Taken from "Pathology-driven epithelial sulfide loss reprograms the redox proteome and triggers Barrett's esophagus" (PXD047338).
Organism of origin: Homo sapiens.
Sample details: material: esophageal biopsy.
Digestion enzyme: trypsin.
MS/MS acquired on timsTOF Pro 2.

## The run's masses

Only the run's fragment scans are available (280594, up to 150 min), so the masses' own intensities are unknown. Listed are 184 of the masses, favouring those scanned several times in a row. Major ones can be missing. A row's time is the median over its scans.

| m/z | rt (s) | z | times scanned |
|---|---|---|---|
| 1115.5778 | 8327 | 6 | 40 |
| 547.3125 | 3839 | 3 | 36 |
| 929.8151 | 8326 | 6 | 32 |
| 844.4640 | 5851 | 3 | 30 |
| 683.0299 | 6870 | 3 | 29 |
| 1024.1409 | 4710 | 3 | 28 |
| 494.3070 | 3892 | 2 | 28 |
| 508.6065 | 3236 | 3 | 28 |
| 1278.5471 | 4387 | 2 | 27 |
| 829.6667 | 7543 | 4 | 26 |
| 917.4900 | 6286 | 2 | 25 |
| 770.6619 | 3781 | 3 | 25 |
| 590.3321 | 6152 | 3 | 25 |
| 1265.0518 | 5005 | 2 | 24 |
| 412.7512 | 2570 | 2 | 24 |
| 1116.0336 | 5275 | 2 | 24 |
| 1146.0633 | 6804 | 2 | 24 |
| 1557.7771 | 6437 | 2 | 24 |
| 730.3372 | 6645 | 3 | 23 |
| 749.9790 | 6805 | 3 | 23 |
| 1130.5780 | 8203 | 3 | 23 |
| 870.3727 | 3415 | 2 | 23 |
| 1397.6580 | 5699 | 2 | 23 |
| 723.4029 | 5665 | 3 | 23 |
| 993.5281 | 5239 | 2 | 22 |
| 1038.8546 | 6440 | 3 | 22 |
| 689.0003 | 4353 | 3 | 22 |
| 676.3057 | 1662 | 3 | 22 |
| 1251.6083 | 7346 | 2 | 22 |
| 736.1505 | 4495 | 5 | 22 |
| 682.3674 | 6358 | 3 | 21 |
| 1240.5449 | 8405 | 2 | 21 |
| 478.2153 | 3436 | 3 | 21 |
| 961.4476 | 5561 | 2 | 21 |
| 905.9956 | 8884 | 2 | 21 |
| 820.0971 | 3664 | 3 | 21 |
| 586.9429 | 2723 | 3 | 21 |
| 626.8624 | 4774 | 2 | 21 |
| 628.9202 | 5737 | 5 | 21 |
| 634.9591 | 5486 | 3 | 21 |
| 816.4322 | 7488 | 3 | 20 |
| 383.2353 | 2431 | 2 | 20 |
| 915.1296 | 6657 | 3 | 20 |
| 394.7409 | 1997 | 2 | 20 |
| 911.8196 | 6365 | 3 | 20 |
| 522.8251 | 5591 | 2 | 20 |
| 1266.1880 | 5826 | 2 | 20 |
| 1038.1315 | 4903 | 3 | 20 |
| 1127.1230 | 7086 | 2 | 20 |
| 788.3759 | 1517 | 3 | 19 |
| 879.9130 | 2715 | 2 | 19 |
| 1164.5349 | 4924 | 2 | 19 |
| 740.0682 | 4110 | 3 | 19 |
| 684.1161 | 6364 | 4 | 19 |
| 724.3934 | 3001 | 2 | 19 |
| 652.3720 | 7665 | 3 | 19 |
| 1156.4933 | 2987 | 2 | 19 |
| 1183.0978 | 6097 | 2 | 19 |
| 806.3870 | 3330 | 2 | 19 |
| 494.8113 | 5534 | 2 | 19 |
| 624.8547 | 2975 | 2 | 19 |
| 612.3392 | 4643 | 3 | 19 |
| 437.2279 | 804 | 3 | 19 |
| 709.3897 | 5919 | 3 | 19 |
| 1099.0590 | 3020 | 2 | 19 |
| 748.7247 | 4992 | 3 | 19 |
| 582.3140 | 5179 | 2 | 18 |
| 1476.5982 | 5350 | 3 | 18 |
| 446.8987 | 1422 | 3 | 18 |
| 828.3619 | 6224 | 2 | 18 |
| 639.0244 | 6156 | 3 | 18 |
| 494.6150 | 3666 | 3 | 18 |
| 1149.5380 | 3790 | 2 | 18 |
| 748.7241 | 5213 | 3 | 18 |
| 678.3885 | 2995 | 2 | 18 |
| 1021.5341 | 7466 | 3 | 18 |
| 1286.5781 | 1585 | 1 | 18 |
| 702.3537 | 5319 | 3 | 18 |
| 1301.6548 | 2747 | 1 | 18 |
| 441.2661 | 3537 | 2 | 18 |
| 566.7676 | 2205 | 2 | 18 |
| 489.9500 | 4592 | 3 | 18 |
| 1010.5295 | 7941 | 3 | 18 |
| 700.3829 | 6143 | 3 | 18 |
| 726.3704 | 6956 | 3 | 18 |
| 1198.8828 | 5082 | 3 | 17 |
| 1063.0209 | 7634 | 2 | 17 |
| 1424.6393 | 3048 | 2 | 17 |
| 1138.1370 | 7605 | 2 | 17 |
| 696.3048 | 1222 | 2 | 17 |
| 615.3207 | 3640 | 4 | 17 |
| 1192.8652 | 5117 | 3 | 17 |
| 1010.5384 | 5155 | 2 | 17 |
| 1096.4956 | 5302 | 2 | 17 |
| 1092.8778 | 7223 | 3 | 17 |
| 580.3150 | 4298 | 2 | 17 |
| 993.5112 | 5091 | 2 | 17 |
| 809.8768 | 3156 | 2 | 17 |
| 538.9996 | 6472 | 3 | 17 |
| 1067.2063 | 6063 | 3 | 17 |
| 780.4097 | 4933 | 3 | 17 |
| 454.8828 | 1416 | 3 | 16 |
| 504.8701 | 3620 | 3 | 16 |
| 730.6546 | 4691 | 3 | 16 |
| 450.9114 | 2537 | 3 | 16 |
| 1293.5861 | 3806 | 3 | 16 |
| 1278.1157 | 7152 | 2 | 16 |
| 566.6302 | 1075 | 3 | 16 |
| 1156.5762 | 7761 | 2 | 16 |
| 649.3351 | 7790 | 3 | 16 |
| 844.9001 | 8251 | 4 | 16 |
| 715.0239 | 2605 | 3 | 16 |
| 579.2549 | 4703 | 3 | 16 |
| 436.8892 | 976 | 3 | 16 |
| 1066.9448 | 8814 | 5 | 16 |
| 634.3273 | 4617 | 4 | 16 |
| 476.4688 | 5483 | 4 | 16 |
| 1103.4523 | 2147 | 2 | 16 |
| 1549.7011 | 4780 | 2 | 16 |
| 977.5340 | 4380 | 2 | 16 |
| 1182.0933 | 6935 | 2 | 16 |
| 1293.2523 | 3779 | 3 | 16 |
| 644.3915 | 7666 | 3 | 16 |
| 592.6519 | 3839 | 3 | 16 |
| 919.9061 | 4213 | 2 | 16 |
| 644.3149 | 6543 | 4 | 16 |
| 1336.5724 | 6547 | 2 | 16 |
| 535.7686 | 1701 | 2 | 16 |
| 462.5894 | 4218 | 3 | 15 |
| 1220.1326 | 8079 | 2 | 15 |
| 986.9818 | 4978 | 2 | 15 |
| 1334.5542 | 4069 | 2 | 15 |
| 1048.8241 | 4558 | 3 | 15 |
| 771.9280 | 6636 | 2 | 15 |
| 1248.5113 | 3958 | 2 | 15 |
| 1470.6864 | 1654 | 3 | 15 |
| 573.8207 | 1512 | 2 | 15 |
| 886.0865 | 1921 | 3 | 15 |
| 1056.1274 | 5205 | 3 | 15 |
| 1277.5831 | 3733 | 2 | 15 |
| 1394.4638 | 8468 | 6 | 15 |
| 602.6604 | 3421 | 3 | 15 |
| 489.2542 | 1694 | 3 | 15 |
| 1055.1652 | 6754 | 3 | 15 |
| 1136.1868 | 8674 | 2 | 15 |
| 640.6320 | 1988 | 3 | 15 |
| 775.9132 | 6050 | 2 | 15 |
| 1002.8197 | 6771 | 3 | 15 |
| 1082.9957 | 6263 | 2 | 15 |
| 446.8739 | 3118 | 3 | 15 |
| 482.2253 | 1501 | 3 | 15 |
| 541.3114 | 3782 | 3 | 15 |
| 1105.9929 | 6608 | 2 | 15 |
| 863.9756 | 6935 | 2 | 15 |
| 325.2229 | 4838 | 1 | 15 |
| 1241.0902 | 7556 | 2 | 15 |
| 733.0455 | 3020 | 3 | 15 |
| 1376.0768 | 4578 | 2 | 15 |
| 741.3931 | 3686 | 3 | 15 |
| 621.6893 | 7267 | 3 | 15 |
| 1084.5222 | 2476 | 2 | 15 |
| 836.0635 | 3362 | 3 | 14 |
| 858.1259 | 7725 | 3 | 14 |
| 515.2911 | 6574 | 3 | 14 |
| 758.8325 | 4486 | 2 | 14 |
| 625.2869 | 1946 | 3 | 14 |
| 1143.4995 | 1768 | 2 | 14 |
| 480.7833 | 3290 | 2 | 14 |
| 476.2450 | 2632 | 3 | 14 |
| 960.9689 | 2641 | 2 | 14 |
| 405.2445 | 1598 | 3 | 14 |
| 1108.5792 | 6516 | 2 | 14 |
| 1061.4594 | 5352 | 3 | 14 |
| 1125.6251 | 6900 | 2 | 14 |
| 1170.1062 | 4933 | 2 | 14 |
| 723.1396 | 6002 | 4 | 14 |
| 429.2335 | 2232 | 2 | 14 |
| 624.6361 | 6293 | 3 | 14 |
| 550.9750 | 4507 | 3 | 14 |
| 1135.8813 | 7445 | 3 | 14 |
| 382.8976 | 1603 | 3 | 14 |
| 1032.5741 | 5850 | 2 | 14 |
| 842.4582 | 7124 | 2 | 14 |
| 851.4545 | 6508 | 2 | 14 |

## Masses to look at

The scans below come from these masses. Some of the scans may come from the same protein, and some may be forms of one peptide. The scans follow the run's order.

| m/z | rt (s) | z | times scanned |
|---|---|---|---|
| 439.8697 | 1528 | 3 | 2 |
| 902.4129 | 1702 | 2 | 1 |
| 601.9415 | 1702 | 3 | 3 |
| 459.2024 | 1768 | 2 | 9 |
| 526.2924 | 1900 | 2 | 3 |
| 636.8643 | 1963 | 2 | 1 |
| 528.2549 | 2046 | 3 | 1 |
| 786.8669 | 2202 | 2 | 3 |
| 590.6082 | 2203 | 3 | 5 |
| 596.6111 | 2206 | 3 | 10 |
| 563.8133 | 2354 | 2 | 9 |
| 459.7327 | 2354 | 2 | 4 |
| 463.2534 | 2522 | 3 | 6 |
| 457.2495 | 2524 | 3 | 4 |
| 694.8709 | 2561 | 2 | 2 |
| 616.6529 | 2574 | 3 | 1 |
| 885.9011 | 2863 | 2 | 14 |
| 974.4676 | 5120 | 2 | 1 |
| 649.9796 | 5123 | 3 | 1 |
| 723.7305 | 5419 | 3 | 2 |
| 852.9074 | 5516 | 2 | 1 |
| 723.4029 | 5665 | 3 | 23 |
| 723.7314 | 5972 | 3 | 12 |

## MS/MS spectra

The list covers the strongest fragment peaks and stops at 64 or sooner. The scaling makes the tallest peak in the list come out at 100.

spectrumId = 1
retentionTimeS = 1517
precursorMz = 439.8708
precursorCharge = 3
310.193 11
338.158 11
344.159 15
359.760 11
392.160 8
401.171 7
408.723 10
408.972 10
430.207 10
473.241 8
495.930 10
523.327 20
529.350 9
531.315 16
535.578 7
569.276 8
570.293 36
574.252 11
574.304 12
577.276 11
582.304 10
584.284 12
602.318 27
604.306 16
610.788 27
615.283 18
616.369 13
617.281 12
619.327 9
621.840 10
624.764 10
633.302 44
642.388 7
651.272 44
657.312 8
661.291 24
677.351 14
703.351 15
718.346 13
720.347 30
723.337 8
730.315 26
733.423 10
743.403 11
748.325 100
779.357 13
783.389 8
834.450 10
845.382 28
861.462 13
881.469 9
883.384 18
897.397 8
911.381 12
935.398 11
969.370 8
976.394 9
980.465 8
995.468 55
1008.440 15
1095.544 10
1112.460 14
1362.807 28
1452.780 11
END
Peak annotations:
473.241  y3 +YYK
570.293  y4 +P
657.312  y5 +S
935.398  y7 +DY
610.788  y9^2+ +ER
661.291  b5
748.325  b6 +S
845.382  b7 +P
1008.440  b8 +Y
730.315  b6-H2O
633.302  a5
Candidates: {"PERDYSPYYK": 0.99}
Protein: Keratin, type I cytoskeletal 13 (KRT13, P13646) (or a close relative), a common contaminant

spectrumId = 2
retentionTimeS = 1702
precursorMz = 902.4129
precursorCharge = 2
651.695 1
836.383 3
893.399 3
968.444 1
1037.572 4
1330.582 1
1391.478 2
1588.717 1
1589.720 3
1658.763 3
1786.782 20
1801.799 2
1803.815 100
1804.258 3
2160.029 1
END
Peak annotations:
836.383  y6
1588.717  y13
968.444  b9
1658.763  y14-NH3
893.399  prec-H2O^2+
1803.815  prec
Candidates: {"QSPASPERDYSP(ox)YYK": 0.35}
Protein: Keratin, type I cytoskeletal 13 (KRT13, P13646) (or a close relative), a common contaminant, if the peptide is right

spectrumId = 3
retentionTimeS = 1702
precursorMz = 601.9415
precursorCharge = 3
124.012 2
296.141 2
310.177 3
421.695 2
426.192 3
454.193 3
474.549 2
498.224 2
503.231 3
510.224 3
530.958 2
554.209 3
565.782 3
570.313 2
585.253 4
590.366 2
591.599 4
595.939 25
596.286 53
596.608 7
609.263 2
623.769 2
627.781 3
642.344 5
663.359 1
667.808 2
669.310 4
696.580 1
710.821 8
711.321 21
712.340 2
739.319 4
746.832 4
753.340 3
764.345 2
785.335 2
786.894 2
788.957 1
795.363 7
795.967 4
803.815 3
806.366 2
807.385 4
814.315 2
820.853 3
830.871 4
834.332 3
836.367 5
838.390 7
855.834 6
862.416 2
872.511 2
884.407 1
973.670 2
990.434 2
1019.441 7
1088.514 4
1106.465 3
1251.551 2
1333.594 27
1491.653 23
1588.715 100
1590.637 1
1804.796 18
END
Peak annotations:
310.177  y2 +YK
836.367  y6
1333.594  y10
710.821  y11^2+ +S
1491.653  y12 +A
1588.715  y13 +P
838.390  y14^2+ +S
454.193  b5-NH3
739.319  b13-NH3^2+
820.853  b14-NH3^2+
595.939  prec-H2O^3+
498.224  internal-PERD
Candidates: {"QSPASPERDYSP(ox)YYK": 0.30}
Protein: Keratin, type I cytoskeletal 13 (KRT13, P13646) (or a close relative), a common contaminant, if the peptide is right

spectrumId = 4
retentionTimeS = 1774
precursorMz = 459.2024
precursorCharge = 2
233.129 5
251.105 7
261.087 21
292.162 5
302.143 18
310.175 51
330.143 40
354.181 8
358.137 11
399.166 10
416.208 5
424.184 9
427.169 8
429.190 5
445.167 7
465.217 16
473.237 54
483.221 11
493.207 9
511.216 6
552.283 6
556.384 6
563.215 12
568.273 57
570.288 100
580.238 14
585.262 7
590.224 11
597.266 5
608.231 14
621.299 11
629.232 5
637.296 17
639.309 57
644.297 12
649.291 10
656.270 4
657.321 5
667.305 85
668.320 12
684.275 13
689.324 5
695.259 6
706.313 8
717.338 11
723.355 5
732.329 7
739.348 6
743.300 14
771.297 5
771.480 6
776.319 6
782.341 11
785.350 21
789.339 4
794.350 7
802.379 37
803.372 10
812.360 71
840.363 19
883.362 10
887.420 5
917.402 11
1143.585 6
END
Compared with scan 1, this peptide measures about 400.20 Da lighter. Recurring here: scan 1's y3 and y4. Shifted by that mass: that scan's b8 to 608.231 (b5 here).
Peak annotations:
310.175  y2 +YK
473.237  y3 +Y
570.288  y4 +P
639.309  y5 +S(-h2o)
802.379  y6 +Y
445.167  b4
608.231  b5 +Y
771.297  b6 +Y
292.162  y2-H2O
621.299  y5-H2O
785.350  y6-NH3
261.087  b2-H2O
590.224  b5-H2O
251.105  a2
580.238  a5
743.300  a6
917.402  prec
330.143  internal-YS(-h2o)P
424.184  internal-PYY
493.207  internal-YS(-h2o)PY
Candidates: {"DYS(-h2o)PYYK": 0.70, "D(-h2o)YSPYYK": 0.15}
Protein: Keratin, type I cytoskeletal 13 (KRT13, P13646) (or a close relative), a common contaminant

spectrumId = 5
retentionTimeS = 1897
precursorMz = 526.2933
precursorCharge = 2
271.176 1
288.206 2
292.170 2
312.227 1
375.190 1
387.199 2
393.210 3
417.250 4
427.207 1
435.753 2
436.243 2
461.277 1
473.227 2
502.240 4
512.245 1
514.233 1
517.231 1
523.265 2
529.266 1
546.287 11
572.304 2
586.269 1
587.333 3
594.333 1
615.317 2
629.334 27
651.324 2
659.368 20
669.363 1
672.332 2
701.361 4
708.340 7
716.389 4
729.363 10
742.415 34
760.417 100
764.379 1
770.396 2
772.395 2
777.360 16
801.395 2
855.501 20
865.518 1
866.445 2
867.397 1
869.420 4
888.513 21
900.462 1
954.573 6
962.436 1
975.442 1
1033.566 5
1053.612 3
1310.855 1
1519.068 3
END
Peak annotations:
288.206  y2 +LR
417.250  y3 +E
546.287  y4 +E
659.368  y5 +I
760.417  y6 +T
888.513  y7 +K
292.170  b2 +YK
393.210  b3 +T
764.379  b6 +IEE
271.176  y2-NH3
529.266  y4-NH3
742.415  y6-H2O
435.753  y7-H2O^2+
436.243  y7-NH3^2+
473.227  internal-TIEE
Candidates: {"YKTIEELR": 0.99}
Protein: Keratin, type I cytoskeletal 13 (KRT13, P13646) (or a close relative), a common contaminant

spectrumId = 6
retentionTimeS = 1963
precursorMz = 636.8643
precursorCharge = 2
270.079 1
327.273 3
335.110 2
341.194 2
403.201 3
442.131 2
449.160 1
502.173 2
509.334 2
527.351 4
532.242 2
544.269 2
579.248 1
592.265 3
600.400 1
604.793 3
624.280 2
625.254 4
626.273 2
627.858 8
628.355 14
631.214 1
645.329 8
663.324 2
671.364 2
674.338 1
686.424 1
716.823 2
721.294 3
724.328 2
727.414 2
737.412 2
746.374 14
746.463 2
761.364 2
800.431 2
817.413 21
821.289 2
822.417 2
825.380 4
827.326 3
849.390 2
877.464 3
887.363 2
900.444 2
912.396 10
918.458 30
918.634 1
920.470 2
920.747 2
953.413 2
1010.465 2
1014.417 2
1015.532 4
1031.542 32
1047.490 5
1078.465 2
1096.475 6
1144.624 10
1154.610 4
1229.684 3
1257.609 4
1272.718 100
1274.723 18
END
Peak annotations:
403.201  y3 +NNR
532.242  y4 +E
645.329  y5 +I
746.374  y6 +T
817.413  y7 +A
918.458  y8 +T
1031.542  y9 +L
1144.624  y10 +I
527.351  b5
900.444  y8-H2O
327.273  a3
627.858  prec-H2O^2+
628.355  prec-NH3^2+
1272.718  prec
Candidates: {"KILTATIENNR": 0.99}
Protein: Keratin, type I cytoskeletal 13 (KRT13, P13646) (or a close relative), a common contaminant

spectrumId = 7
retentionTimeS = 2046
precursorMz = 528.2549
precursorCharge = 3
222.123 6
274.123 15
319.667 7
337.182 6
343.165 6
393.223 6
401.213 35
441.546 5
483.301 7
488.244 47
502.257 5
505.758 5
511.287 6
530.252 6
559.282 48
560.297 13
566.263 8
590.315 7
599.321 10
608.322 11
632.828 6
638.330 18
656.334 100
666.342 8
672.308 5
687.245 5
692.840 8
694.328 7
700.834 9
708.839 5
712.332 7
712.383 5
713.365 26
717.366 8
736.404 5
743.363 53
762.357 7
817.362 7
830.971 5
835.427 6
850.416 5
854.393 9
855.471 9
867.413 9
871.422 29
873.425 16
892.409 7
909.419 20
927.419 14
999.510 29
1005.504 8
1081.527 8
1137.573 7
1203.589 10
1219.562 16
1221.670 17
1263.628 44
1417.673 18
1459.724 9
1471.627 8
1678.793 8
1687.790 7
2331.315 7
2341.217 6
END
Peak annotations:
401.213  y3 +PER
488.244  y4 +S
559.282  y5 +A
656.334  y6 +P
743.363  y7 +S
871.422  y8 +Q
999.510  y9 +K
712.332  b5
927.419  b7 +QS
638.330  y6-H2O
319.667  y6-H2O^2+
854.393  y8-NH3
694.328  b5-H2O
909.419  b7-H2O
Candidates: {"DW(diox)HLKQSPASPER": 0.80}
Protein: Keratin, type I cytoskeletal 13 (KRT13, P13646) (or a close relative), a common contaminant, if the peptide is right

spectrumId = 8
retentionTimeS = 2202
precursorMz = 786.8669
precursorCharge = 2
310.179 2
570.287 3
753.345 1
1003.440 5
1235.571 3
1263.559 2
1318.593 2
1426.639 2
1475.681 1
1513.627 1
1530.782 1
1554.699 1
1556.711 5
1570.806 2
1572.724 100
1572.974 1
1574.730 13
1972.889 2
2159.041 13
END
Relative to scan 1, this peptide measures about 255.13 Da heavier. The peaks in common include that scan's y4. Shifted by that mass: that scan's b6 to 1003.440 (b9 here), b8 to 1263.559 (b11 here).
Peak annotations:
310.179  y2 +YK
570.287  y4 +PY
1475.681  y12
753.345  b7
1003.440  b9 +YS
1263.559  b11 +PY
1426.639  b12 +Y
1235.571  a11
1572.724  prec
Candidates: {"PASPERDYSPYYK": 0.90}
Protein: Keratin, type I cytoskeletal 13 (KRT13, P13646) (or a close relative), a common contaminant

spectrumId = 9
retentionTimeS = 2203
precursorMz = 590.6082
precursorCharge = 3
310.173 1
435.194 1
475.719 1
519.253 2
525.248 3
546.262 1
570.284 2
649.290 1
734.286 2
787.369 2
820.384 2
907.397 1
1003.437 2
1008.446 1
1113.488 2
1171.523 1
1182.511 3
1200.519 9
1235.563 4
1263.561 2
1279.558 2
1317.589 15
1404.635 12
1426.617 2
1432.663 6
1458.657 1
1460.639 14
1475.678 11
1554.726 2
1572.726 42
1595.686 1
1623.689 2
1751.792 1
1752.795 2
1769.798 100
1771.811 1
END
Compared with scan 8, the neutral mass is about 197.08 Da heavier. Recurring here: scan 8's y2, y4 and y12. Moved by the same mass: scan 8's b9 to 1200.519 (b11 here), b11 to 1460.639 (b13 here), b12 to 1623.689 (b14 here).
Peak annotations:
310.173  y2 +YK
570.284  y4 +PY
820.384  y6 +YS
546.262  y8^2+ +RD
1317.589  y10 +PE
1404.635  y11 +S
1475.678  y12 +A
1572.726  y13 +P
475.719  b9^2+
1113.488  b10 +Y
1200.519  b11 +S
649.290  b12^2+ +P
1460.639  b13 +Y
1623.689  b14 +Y
1458.657  y12-NH3
1554.726  y13-H2O
435.194  b5-H2O
1182.511  b11-H2O
1279.558  b12-H2O
1769.798  prec
Candidates: {"QS(-h2o)PASPERDYSPYYK": 0.85}
Protein: Keratin, type I cytoskeletal 13 (KRT13, P13646) (or a close relative), a common contaminant

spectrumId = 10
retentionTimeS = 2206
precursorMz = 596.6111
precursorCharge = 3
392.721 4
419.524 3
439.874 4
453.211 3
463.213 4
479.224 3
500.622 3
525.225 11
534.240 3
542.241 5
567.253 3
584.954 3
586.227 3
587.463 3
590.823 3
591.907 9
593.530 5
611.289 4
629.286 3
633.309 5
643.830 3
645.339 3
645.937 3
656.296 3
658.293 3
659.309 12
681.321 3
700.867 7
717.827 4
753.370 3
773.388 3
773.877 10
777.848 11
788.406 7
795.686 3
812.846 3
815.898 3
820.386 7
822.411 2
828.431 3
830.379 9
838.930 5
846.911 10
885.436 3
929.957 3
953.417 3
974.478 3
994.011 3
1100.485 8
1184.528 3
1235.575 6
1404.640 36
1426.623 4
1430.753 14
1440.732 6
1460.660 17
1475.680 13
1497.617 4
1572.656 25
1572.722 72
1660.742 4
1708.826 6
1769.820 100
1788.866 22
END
Against scan 9, the neutral mass is about 18.01 Da heavier. Shared peaks include scan 9's y6, y11, y12 and y13. Moved by the same mass, divided by the ion's charge: scan 9's b12^2+ to 658.293.
Peak annotations:
820.386  y6
659.309  y10^2+
1404.640  y11 +S
1475.680  y12 +A
1572.722  y13 +P
830.379  y14^2+ +S
658.293  b12^2+
453.211  b5-H2O
1460.660  b13-H2O
812.846  b14-NH3^2+
Candidates: {"QSPASPERDYSPYYK": 0.99}
Protein: Keratin, type I cytoskeletal 13 (KRT13, P13646) (or a close relative), a common contaminant

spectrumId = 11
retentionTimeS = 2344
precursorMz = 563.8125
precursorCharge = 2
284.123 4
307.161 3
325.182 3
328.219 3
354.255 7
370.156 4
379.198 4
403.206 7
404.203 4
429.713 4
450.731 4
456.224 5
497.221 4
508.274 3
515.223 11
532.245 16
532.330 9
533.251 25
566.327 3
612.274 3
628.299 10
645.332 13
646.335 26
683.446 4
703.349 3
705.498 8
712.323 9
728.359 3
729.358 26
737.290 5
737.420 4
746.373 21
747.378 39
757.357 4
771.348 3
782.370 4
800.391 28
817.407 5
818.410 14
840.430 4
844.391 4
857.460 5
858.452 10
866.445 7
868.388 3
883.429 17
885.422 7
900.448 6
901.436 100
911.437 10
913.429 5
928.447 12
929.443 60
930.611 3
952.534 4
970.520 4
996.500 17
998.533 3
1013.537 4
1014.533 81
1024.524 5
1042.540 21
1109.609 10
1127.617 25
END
Peak annotations:
403.206  y3 +NNR
532.245  y4 +E
645.332  y5 +I
746.373  y6 +T
817.407  y7 +A
900.448  y8 +T(-h2o)
450.731  y8^2+
1013.537  y9 +L
515.223  y4-NH3
628.299  y5-NH3
728.359  y6-H2O
729.358  y6-NH3
800.391  y7-NH3
883.429  y8-NH3
996.500  y9-NH3
Candidates: {"ILT(-h2o)ATIENNR": 0.40}
Protein: Keratin, type I cytoskeletal 13 (KRT13, P13646) (or a close relative), a common contaminant, if the peptide is right

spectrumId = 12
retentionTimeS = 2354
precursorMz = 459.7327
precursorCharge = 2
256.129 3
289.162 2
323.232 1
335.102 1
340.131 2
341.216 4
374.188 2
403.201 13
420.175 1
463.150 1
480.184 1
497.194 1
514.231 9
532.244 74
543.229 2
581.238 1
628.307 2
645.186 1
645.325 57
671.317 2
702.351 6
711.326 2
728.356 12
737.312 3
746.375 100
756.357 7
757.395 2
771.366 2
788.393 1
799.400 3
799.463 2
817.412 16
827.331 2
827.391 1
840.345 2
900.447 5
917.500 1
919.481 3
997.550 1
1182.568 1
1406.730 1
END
Relative to scan 6, this peptide measures about 354.26 Da lighter. Shared peaks include that scan's y3, y4, y5, y6 and y7.
Peak annotations:
289.162  y2 +NR
403.201  y3 +N
532.244  y4 +E
645.325  y5 +I
746.375  y6 +T
817.412  y7 +A
514.231  y4-H2O
628.307  y5-NH3
728.356  y6-H2O
799.400  y7-H2O
256.129  b3-H2O
Candidates: {"TATIENNR": 0.99}
Protein: Keratin, type I cytoskeletal 13 (KRT13, P13646) (or a close relative), a common contaminant

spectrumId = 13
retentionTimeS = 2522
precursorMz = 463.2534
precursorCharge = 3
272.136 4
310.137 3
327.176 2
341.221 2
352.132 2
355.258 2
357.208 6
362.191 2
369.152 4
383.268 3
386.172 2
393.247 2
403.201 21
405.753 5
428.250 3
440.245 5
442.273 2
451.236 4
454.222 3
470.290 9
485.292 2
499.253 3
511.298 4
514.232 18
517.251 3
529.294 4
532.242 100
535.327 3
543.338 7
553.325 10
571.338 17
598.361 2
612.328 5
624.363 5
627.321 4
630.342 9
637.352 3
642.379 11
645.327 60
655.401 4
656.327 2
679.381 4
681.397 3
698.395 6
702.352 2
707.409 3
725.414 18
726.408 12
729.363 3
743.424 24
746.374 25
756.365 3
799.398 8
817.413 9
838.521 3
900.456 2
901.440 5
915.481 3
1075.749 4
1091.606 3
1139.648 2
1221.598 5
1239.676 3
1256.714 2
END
Against scan 6, the neutral mass is about 115.02 Da heavier. Shared peaks include scan 6's y3, y4, y5, y6 and y7. Shifted by that mass: scan 6's b5 to 642.379 (b6 here).
Peak annotations:
403.201  y3 +NNR
532.242  y4 +E
645.327  y5 +I
746.374  y6 +T
817.413  y7 +A
357.208  b3 +DKI
470.290  b4 +L
571.338  b5 +T
642.379  b6 +A
743.424  b7 +T
272.136  y2-NH3
386.172  y3-NH3
514.232  y4-H2O
627.321  y5-H2O
799.398  y7-H2O
900.456  y8-H2O
901.440  y8-NH3
553.325  b5-H2O
624.363  b6-H2O
725.414  b7-H2O
726.408  b7-NH3
Candidates: {"DKILTATIENNR": 0.99}
Protein: Keratin, type I cytoskeletal 13 (KRT13, P13646) (or a close relative), a common contaminant

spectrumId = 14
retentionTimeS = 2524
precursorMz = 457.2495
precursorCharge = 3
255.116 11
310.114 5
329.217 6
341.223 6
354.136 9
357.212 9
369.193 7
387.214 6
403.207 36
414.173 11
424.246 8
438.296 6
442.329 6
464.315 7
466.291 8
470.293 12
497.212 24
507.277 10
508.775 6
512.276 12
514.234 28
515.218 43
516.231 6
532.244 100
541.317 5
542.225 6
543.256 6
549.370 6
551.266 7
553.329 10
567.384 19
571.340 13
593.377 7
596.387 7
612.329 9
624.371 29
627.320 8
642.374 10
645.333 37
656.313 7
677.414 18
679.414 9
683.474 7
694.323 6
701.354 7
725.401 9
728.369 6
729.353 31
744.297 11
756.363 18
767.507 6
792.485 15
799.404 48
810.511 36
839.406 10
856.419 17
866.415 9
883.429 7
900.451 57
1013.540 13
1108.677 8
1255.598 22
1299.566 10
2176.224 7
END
Peak annotations: none made
Candidates: unidentified

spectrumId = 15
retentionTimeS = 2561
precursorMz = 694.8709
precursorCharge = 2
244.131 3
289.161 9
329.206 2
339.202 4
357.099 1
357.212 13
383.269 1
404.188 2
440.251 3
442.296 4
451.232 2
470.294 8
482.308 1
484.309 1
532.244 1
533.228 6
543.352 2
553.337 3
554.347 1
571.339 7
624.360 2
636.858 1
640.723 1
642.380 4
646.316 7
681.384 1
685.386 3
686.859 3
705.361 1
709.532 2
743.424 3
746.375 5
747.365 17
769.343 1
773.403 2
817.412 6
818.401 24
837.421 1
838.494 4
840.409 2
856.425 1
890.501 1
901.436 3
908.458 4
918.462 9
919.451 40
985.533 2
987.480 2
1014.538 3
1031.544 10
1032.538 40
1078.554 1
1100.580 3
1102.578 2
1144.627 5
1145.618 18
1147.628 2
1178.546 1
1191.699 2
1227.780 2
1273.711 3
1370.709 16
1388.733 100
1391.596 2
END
Against scan 13, the neutral mass is about 0.99 Da heavier. Shared peaks include scan 13's b3, b4, b5, b6 and b7. Moved by the same mass: scan 13's y3 to 404.188, y4 to 533.228, y5 to 646.316, y6 to 747.365, y7 to 818.401.
Peak annotations:
289.161  y2 +NR
404.188  y3 +N(deam)
533.228  y4 +E
646.316  y5 +I
747.365  y6 +T
818.401  y7 +A
919.451  y8 +T
1032.538  y9 +L
1145.618  y10 +I
1273.711  y11 +K
244.131  b2 +DK
357.212  b3 +I
470.294  b4 +L
571.339  b5 +T
642.380  b6 +A
743.424  b7 +T
1100.580  b10 +IEN(deam)
901.436  y8-H2O
1014.538  y9-H2O
339.202  b3-H2O
553.337  b5-H2O
624.360  b6-H2O
838.494  b8-H2O
543.352  a5
1388.733  prec
Candidates: {"DKILTATIEN(deam)NR": 0.98}
Protein: Keratin, type I cytoskeletal 13 (KRT13, P13646) (or a close relative), a common contaminant

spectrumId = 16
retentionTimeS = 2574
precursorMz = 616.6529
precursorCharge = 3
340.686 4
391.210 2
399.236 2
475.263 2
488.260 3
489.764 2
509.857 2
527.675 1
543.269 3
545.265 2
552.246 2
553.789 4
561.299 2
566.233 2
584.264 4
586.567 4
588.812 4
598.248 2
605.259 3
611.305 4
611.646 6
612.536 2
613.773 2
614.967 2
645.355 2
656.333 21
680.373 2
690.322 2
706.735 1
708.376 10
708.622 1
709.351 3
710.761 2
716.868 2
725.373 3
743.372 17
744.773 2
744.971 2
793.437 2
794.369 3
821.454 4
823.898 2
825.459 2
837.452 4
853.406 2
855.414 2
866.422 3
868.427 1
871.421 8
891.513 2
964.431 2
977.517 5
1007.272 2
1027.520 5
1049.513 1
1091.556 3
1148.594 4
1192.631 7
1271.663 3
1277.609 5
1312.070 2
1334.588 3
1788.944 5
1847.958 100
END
Peak annotations:
656.333  y6
743.372  y7 +S
871.421  y8 +Q
1027.520  y9 +K(fo)
821.454  b6
977.517  b7 +K(fo)
1192.631  b9 +QS
853.406  y8-H2O
1271.663  b10-H2O
1847.958  prec
Candidates: {"IRDWHLK(fo)QSPASPER": 0.40}
Protein: Keratin, type I cytoskeletal 13 (KRT13, P13646) (or a close relative), a common contaminant, if the peptide is right

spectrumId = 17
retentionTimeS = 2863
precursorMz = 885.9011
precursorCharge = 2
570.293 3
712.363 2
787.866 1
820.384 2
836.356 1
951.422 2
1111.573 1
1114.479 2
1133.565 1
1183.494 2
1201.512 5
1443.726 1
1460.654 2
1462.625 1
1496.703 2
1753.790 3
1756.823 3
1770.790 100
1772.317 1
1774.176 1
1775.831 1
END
Compared with scan 9, the neutral mass is about 0.98 Da heavier. Recurring here: scan 9's y4 and y6. Moved by the same mass: that scan's b10 to 1114.479, b11 to 1201.512.
Peak annotations:
570.293  y4
820.384  y6 +YS
951.422  b9
1114.479  b10 +Y
1201.512  b11 +S
1183.494  b11-H2O
1770.790  prec
Candidates: {"(pyro)-QSPASPERDYSPYYK": 0.60}
Protein: Keratin, type I cytoskeletal 13 (KRT13, P13646) (or a close relative), a common contaminant, if the peptide is right

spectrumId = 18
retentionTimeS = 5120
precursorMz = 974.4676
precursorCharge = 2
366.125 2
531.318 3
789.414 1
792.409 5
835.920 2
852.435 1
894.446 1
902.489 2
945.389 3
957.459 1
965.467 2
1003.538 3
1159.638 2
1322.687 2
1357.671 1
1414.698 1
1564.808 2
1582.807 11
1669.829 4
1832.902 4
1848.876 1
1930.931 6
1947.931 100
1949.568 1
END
Peak annotations:
531.318  y4
789.414  y6 +EE
902.489  y7 +I
1003.538  y8 +T
1159.638  y9 +K(fo)
1322.687  y10 +Y
1582.807  y12 +PY
1669.829  y13 +S
1832.902  y14 +Y
366.125  b3 +DYS
945.389  b7
1564.808  y12-H2O
965.467  prec-H2O^2+
1947.931  prec
Candidates: {"DYSPYYK(fo)TIEELRDK": 0.90}
Protein: Keratin, type I cytoskeletal 13 (KRT13, P13646) (or a close relative), a common contaminant

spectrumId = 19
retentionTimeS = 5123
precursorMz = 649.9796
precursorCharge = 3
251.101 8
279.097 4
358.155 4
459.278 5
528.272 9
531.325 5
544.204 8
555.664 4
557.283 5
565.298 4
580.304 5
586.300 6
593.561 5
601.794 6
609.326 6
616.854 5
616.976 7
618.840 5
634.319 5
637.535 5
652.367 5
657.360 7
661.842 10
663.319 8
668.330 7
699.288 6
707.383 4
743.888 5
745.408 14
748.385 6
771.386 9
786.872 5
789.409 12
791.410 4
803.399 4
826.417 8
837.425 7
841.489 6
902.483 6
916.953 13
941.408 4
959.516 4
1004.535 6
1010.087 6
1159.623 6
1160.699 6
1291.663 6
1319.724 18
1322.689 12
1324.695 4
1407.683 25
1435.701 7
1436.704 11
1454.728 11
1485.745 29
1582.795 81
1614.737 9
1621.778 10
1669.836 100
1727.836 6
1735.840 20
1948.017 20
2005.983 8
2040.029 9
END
Same neutral mass as scan 18, at another charge and at about the same time. The peaks in common include scan 18's y4, y6, y7, y9, y10, y12 and y13.
Peak annotations:
531.325  y4
789.409  y6 +EE
902.483  y7 +I
1159.623  y9 +K(fo)T
1322.689  y10 +Y
661.842  y10^2+
1485.745  y11 +Y
1582.795  y12 +P
528.272  y12^3+
1669.836  y13 +S
557.283  y13^3+
916.953  y14^2+ +Y
279.097  b2 +DY
771.386  y6-H2O
826.417  y13-H2O^2+
251.101  a2
Candidates: {"DYSPYYK(fo)TIEELRDK": 0.85, "DYSPYYKT(fo)IEELRDK": 0.05}
Protein: Keratin, type I cytoskeletal 13 (KRT13, P13646) (or a close relative), a common contaminant

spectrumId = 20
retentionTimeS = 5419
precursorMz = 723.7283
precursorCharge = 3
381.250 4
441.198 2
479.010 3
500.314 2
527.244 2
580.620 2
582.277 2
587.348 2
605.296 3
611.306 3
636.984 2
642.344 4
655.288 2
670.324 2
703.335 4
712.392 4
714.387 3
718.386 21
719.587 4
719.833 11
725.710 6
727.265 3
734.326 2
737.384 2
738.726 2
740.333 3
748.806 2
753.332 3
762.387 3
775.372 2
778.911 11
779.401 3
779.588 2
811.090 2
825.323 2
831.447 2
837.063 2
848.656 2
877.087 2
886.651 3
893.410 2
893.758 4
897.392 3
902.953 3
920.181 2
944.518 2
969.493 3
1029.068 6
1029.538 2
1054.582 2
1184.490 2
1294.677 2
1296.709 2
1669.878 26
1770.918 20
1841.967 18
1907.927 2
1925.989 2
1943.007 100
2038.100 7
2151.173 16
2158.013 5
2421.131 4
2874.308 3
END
Peak annotations:
944.518  y8
714.387  y12^2+
778.911  y13^2+ +E
1669.878  y14 +I
1770.918  y15 +T
1841.967  y16 +A
1943.007  y17 +T
500.314  b5
1296.709  y11-NH3
1925.989  y17-NH3
2038.100  y18-H2O
381.250  b4-H2O
Candidates: {"ILTATIENNRVILEIDN(deam)AR": 0.40, "ILTATIENN(deam)RVILEIDNAR": 0.05}
Protein: Keratin, type I cytoskeletal 13 (KRT13, P13646) (or a close relative), a common contaminant, if the peptide is right

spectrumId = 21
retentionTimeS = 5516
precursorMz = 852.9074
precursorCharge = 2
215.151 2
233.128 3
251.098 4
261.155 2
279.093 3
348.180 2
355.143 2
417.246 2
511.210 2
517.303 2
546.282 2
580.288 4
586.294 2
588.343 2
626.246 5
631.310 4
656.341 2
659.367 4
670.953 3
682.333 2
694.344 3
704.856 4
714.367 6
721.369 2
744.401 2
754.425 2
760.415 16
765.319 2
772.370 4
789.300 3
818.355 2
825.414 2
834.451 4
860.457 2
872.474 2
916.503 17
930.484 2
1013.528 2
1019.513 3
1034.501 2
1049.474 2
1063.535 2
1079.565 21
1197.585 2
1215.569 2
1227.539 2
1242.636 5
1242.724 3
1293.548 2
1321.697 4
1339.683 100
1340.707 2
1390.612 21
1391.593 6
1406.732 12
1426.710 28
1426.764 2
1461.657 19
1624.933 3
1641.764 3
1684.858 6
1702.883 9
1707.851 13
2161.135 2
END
Compared with scan 19, this peptide measures about 243.12 Da lighter. The peaks in common include that scan's b2. Shifted by that mass: scan 19's y6 to 546.282 (y4 here), y7 to 659.367 (y5 here), y9 to 916.503 (y7 here), y10 to 1079.565 (y8 here), y11 to 1242.636 (y9 here).
Peak annotations:
417.246  y3 +ELR
546.282  y4 +E
659.367  y5 +I
760.415  y6 +T
916.503  y7 +K(fo)
1079.565  y8 +Y
1242.636  y9 +Y
1339.683  y10 +P
1426.710  y11 +S
279.093  b2 +DY
626.246  b5 +SPY
789.300  b6 +Y
704.856  y11-H2O^2+
251.098  a2
Candidates: {"DYSPYYK(fo)TIEELR": 0.90}
Protein: Keratin, type I cytoskeletal 13 (KRT13, P13646) (or a close relative), a common contaminant

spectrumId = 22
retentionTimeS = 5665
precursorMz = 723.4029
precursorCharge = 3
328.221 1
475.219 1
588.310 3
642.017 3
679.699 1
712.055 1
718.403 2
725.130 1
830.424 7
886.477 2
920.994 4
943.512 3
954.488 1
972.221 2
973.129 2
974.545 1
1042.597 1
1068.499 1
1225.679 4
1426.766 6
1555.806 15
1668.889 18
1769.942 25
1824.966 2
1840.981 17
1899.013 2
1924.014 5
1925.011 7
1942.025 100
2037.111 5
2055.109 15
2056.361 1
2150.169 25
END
Peak annotations:
475.219  y4
588.310  y5 +I
830.424  y7 +LE
943.512  y8 +I
1042.597  y9 +V
1426.766  y12 +NNR
1555.806  y13 +E
1668.889  y14 +I
1769.942  y15 +T
1840.981  y16 +A
920.994  y16^2+
1942.025  y17 +T
2055.109  y18 +L
328.221  b3 +ILT
1225.679  b11
1924.014  y17-H2O
1925.011  y17-NH3
2037.111  y18-H2O
Candidates: {"ILTATIENNRVILEIDNAR": 0.99}
Protein: Keratin, type I cytoskeletal 13 (KRT13, P13646) (or a close relative), a common contaminant

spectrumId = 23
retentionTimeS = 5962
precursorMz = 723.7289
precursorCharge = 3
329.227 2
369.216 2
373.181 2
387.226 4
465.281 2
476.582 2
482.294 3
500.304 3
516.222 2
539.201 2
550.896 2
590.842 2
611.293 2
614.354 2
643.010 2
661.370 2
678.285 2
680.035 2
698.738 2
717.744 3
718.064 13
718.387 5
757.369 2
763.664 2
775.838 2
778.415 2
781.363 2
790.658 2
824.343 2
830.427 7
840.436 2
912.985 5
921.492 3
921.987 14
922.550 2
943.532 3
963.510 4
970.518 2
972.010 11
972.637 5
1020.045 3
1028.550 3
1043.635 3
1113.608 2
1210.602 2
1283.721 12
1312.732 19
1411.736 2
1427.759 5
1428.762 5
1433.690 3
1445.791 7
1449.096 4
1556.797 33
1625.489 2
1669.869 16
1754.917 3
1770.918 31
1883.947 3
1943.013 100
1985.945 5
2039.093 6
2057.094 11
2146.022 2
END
Relative to scan 22, the neutral mass is about 0.98 Da heavier. The peaks in common include that scan's y7 and y8. Shifted by that mass, divided by the ion's charge: scan 22's y12 to 1427.759, y13 to 1556.797, y14 to 1669.869, y15 to 1770.918, y16^2+ to 921.492.
Peak annotations:
830.427  y7
943.532  y8 +I
1312.732  y11 +NRV
1427.759  y12 +N(deam)
1556.797  y13 +E
1669.869  y14 +I
1770.918  y15 +T
921.492  y16^2+ +A
1943.013  y17 +T
972.010  y17^2+
1028.550  y18^2+ +L
500.304  b5
590.842  y10-H2O^2+
912.985  y16-NH3^2+
963.510  y17-NH3^2+
2039.093  y18-NH3
1020.045  y18-NH3^2+
482.294  b5-H2O
840.436  b8-NH3
661.370  b12-H2O^2+
717.744  prec-H2O^3+
718.064  prec-NH3^3+
1428.762  y12 iso1
Candidates: {"ILTATIEN(deam)NRVILEIDNAR": 0.75, "ILTATIENN(deam)RVILEIDNAR": 0.10}
Protein: Keratin, type I cytoskeletal 13 (KRT13, P13646) (or a close relative), a common contaminant

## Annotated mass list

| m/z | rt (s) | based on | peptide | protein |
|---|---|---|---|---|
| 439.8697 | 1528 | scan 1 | PERDYSPYYK | KRT13 (or a close relative), a contaminant |
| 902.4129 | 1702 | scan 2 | QSPASPERDYSP(ox)YYK (only a guess) | KRT13 (or a close relative), a contaminant, if the peptide is right |
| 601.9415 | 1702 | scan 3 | QSPASPERDYSP(ox)YYK (only a guess) | KRT13 (or a close relative), a contaminant, if the peptide is right |
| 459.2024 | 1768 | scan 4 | DYS(-h2o)PYYK (site uncertain) | KRT13 (or a close relative), a contaminant |
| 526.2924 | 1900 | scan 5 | YKTIEELR | KRT13 (or a close relative), a contaminant |
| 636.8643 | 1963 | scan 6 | KILTATIENNR | KRT13 (or a close relative), a contaminant |
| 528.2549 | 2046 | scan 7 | DW(diox)HLKQSPASPER (uncertain) | KRT13 (or a close relative), a contaminant, if the peptide is right |
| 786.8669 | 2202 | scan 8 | PASPERDYSPYYK | KRT13 (or a close relative), a contaminant |
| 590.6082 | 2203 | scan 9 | QS(-h2o)PASPERDYSPYYK | KRT13 (or a close relative), a contaminant |
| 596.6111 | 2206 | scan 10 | QSPASPERDYSPYYK | KRT13 (or a close relative), a contaminant |
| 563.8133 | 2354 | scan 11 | ILT(-h2o)ATIENNR (only a guess) | KRT13 (or a close relative), a contaminant, if the peptide is right |
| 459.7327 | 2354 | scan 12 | TATIENNR | KRT13 (or a close relative), a contaminant |
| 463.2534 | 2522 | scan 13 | DKILTATIENNR | KRT13 (or a close relative), a contaminant |
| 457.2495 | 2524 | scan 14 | no label | - |
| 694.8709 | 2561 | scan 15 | DKILTATIEN(deam)NR | KRT13 (or a close relative), a contaminant |
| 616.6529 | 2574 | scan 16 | IRDWHLK(fo)QSPASPER (only a guess) | KRT13 (or a close relative), a contaminant, if the peptide is right |
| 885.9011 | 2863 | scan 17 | (pyro)-QSPASPERDYSPYYK (uncertain) | KRT13 (or a close relative), a contaminant, if the peptide is right |
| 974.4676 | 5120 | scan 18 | DYSPYYK(fo)TIEELRDK | KRT13 (or a close relative), a contaminant |
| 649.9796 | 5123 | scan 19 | DYSPYYK(fo)TIEELRDK (site uncertain) | KRT13 (or a close relative), a contaminant |
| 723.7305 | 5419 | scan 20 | ILTATIENNRVILEIDN(deam)AR (only a guess) | KRT13 (or a close relative), a contaminant, if the peptide is right |
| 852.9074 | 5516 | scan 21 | DYSPYYK(fo)TIEELR | KRT13 (or a close relative), a contaminant |
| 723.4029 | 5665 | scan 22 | ILTATIENNRVILEIDNAR | KRT13 (or a close relative), a contaminant |
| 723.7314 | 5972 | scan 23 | ILTATIEN(deam)NRVILEIDNAR (site uncertain) | KRT13 (or a close relative), a contaminant |

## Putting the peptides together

- Scans 1, 4, 5, 6, 8, 9, 10, 12, 13, 15, 18, 19, 21, 22 and 23: 11 peptides of Keratin, type I cytoskeletal 13 (KRT13, P13646), a common contaminant. These scans cover residues 143-184 of its 458 residues. Scans 2, 3, 7, 11, 16, 17 and 20 may belong here too.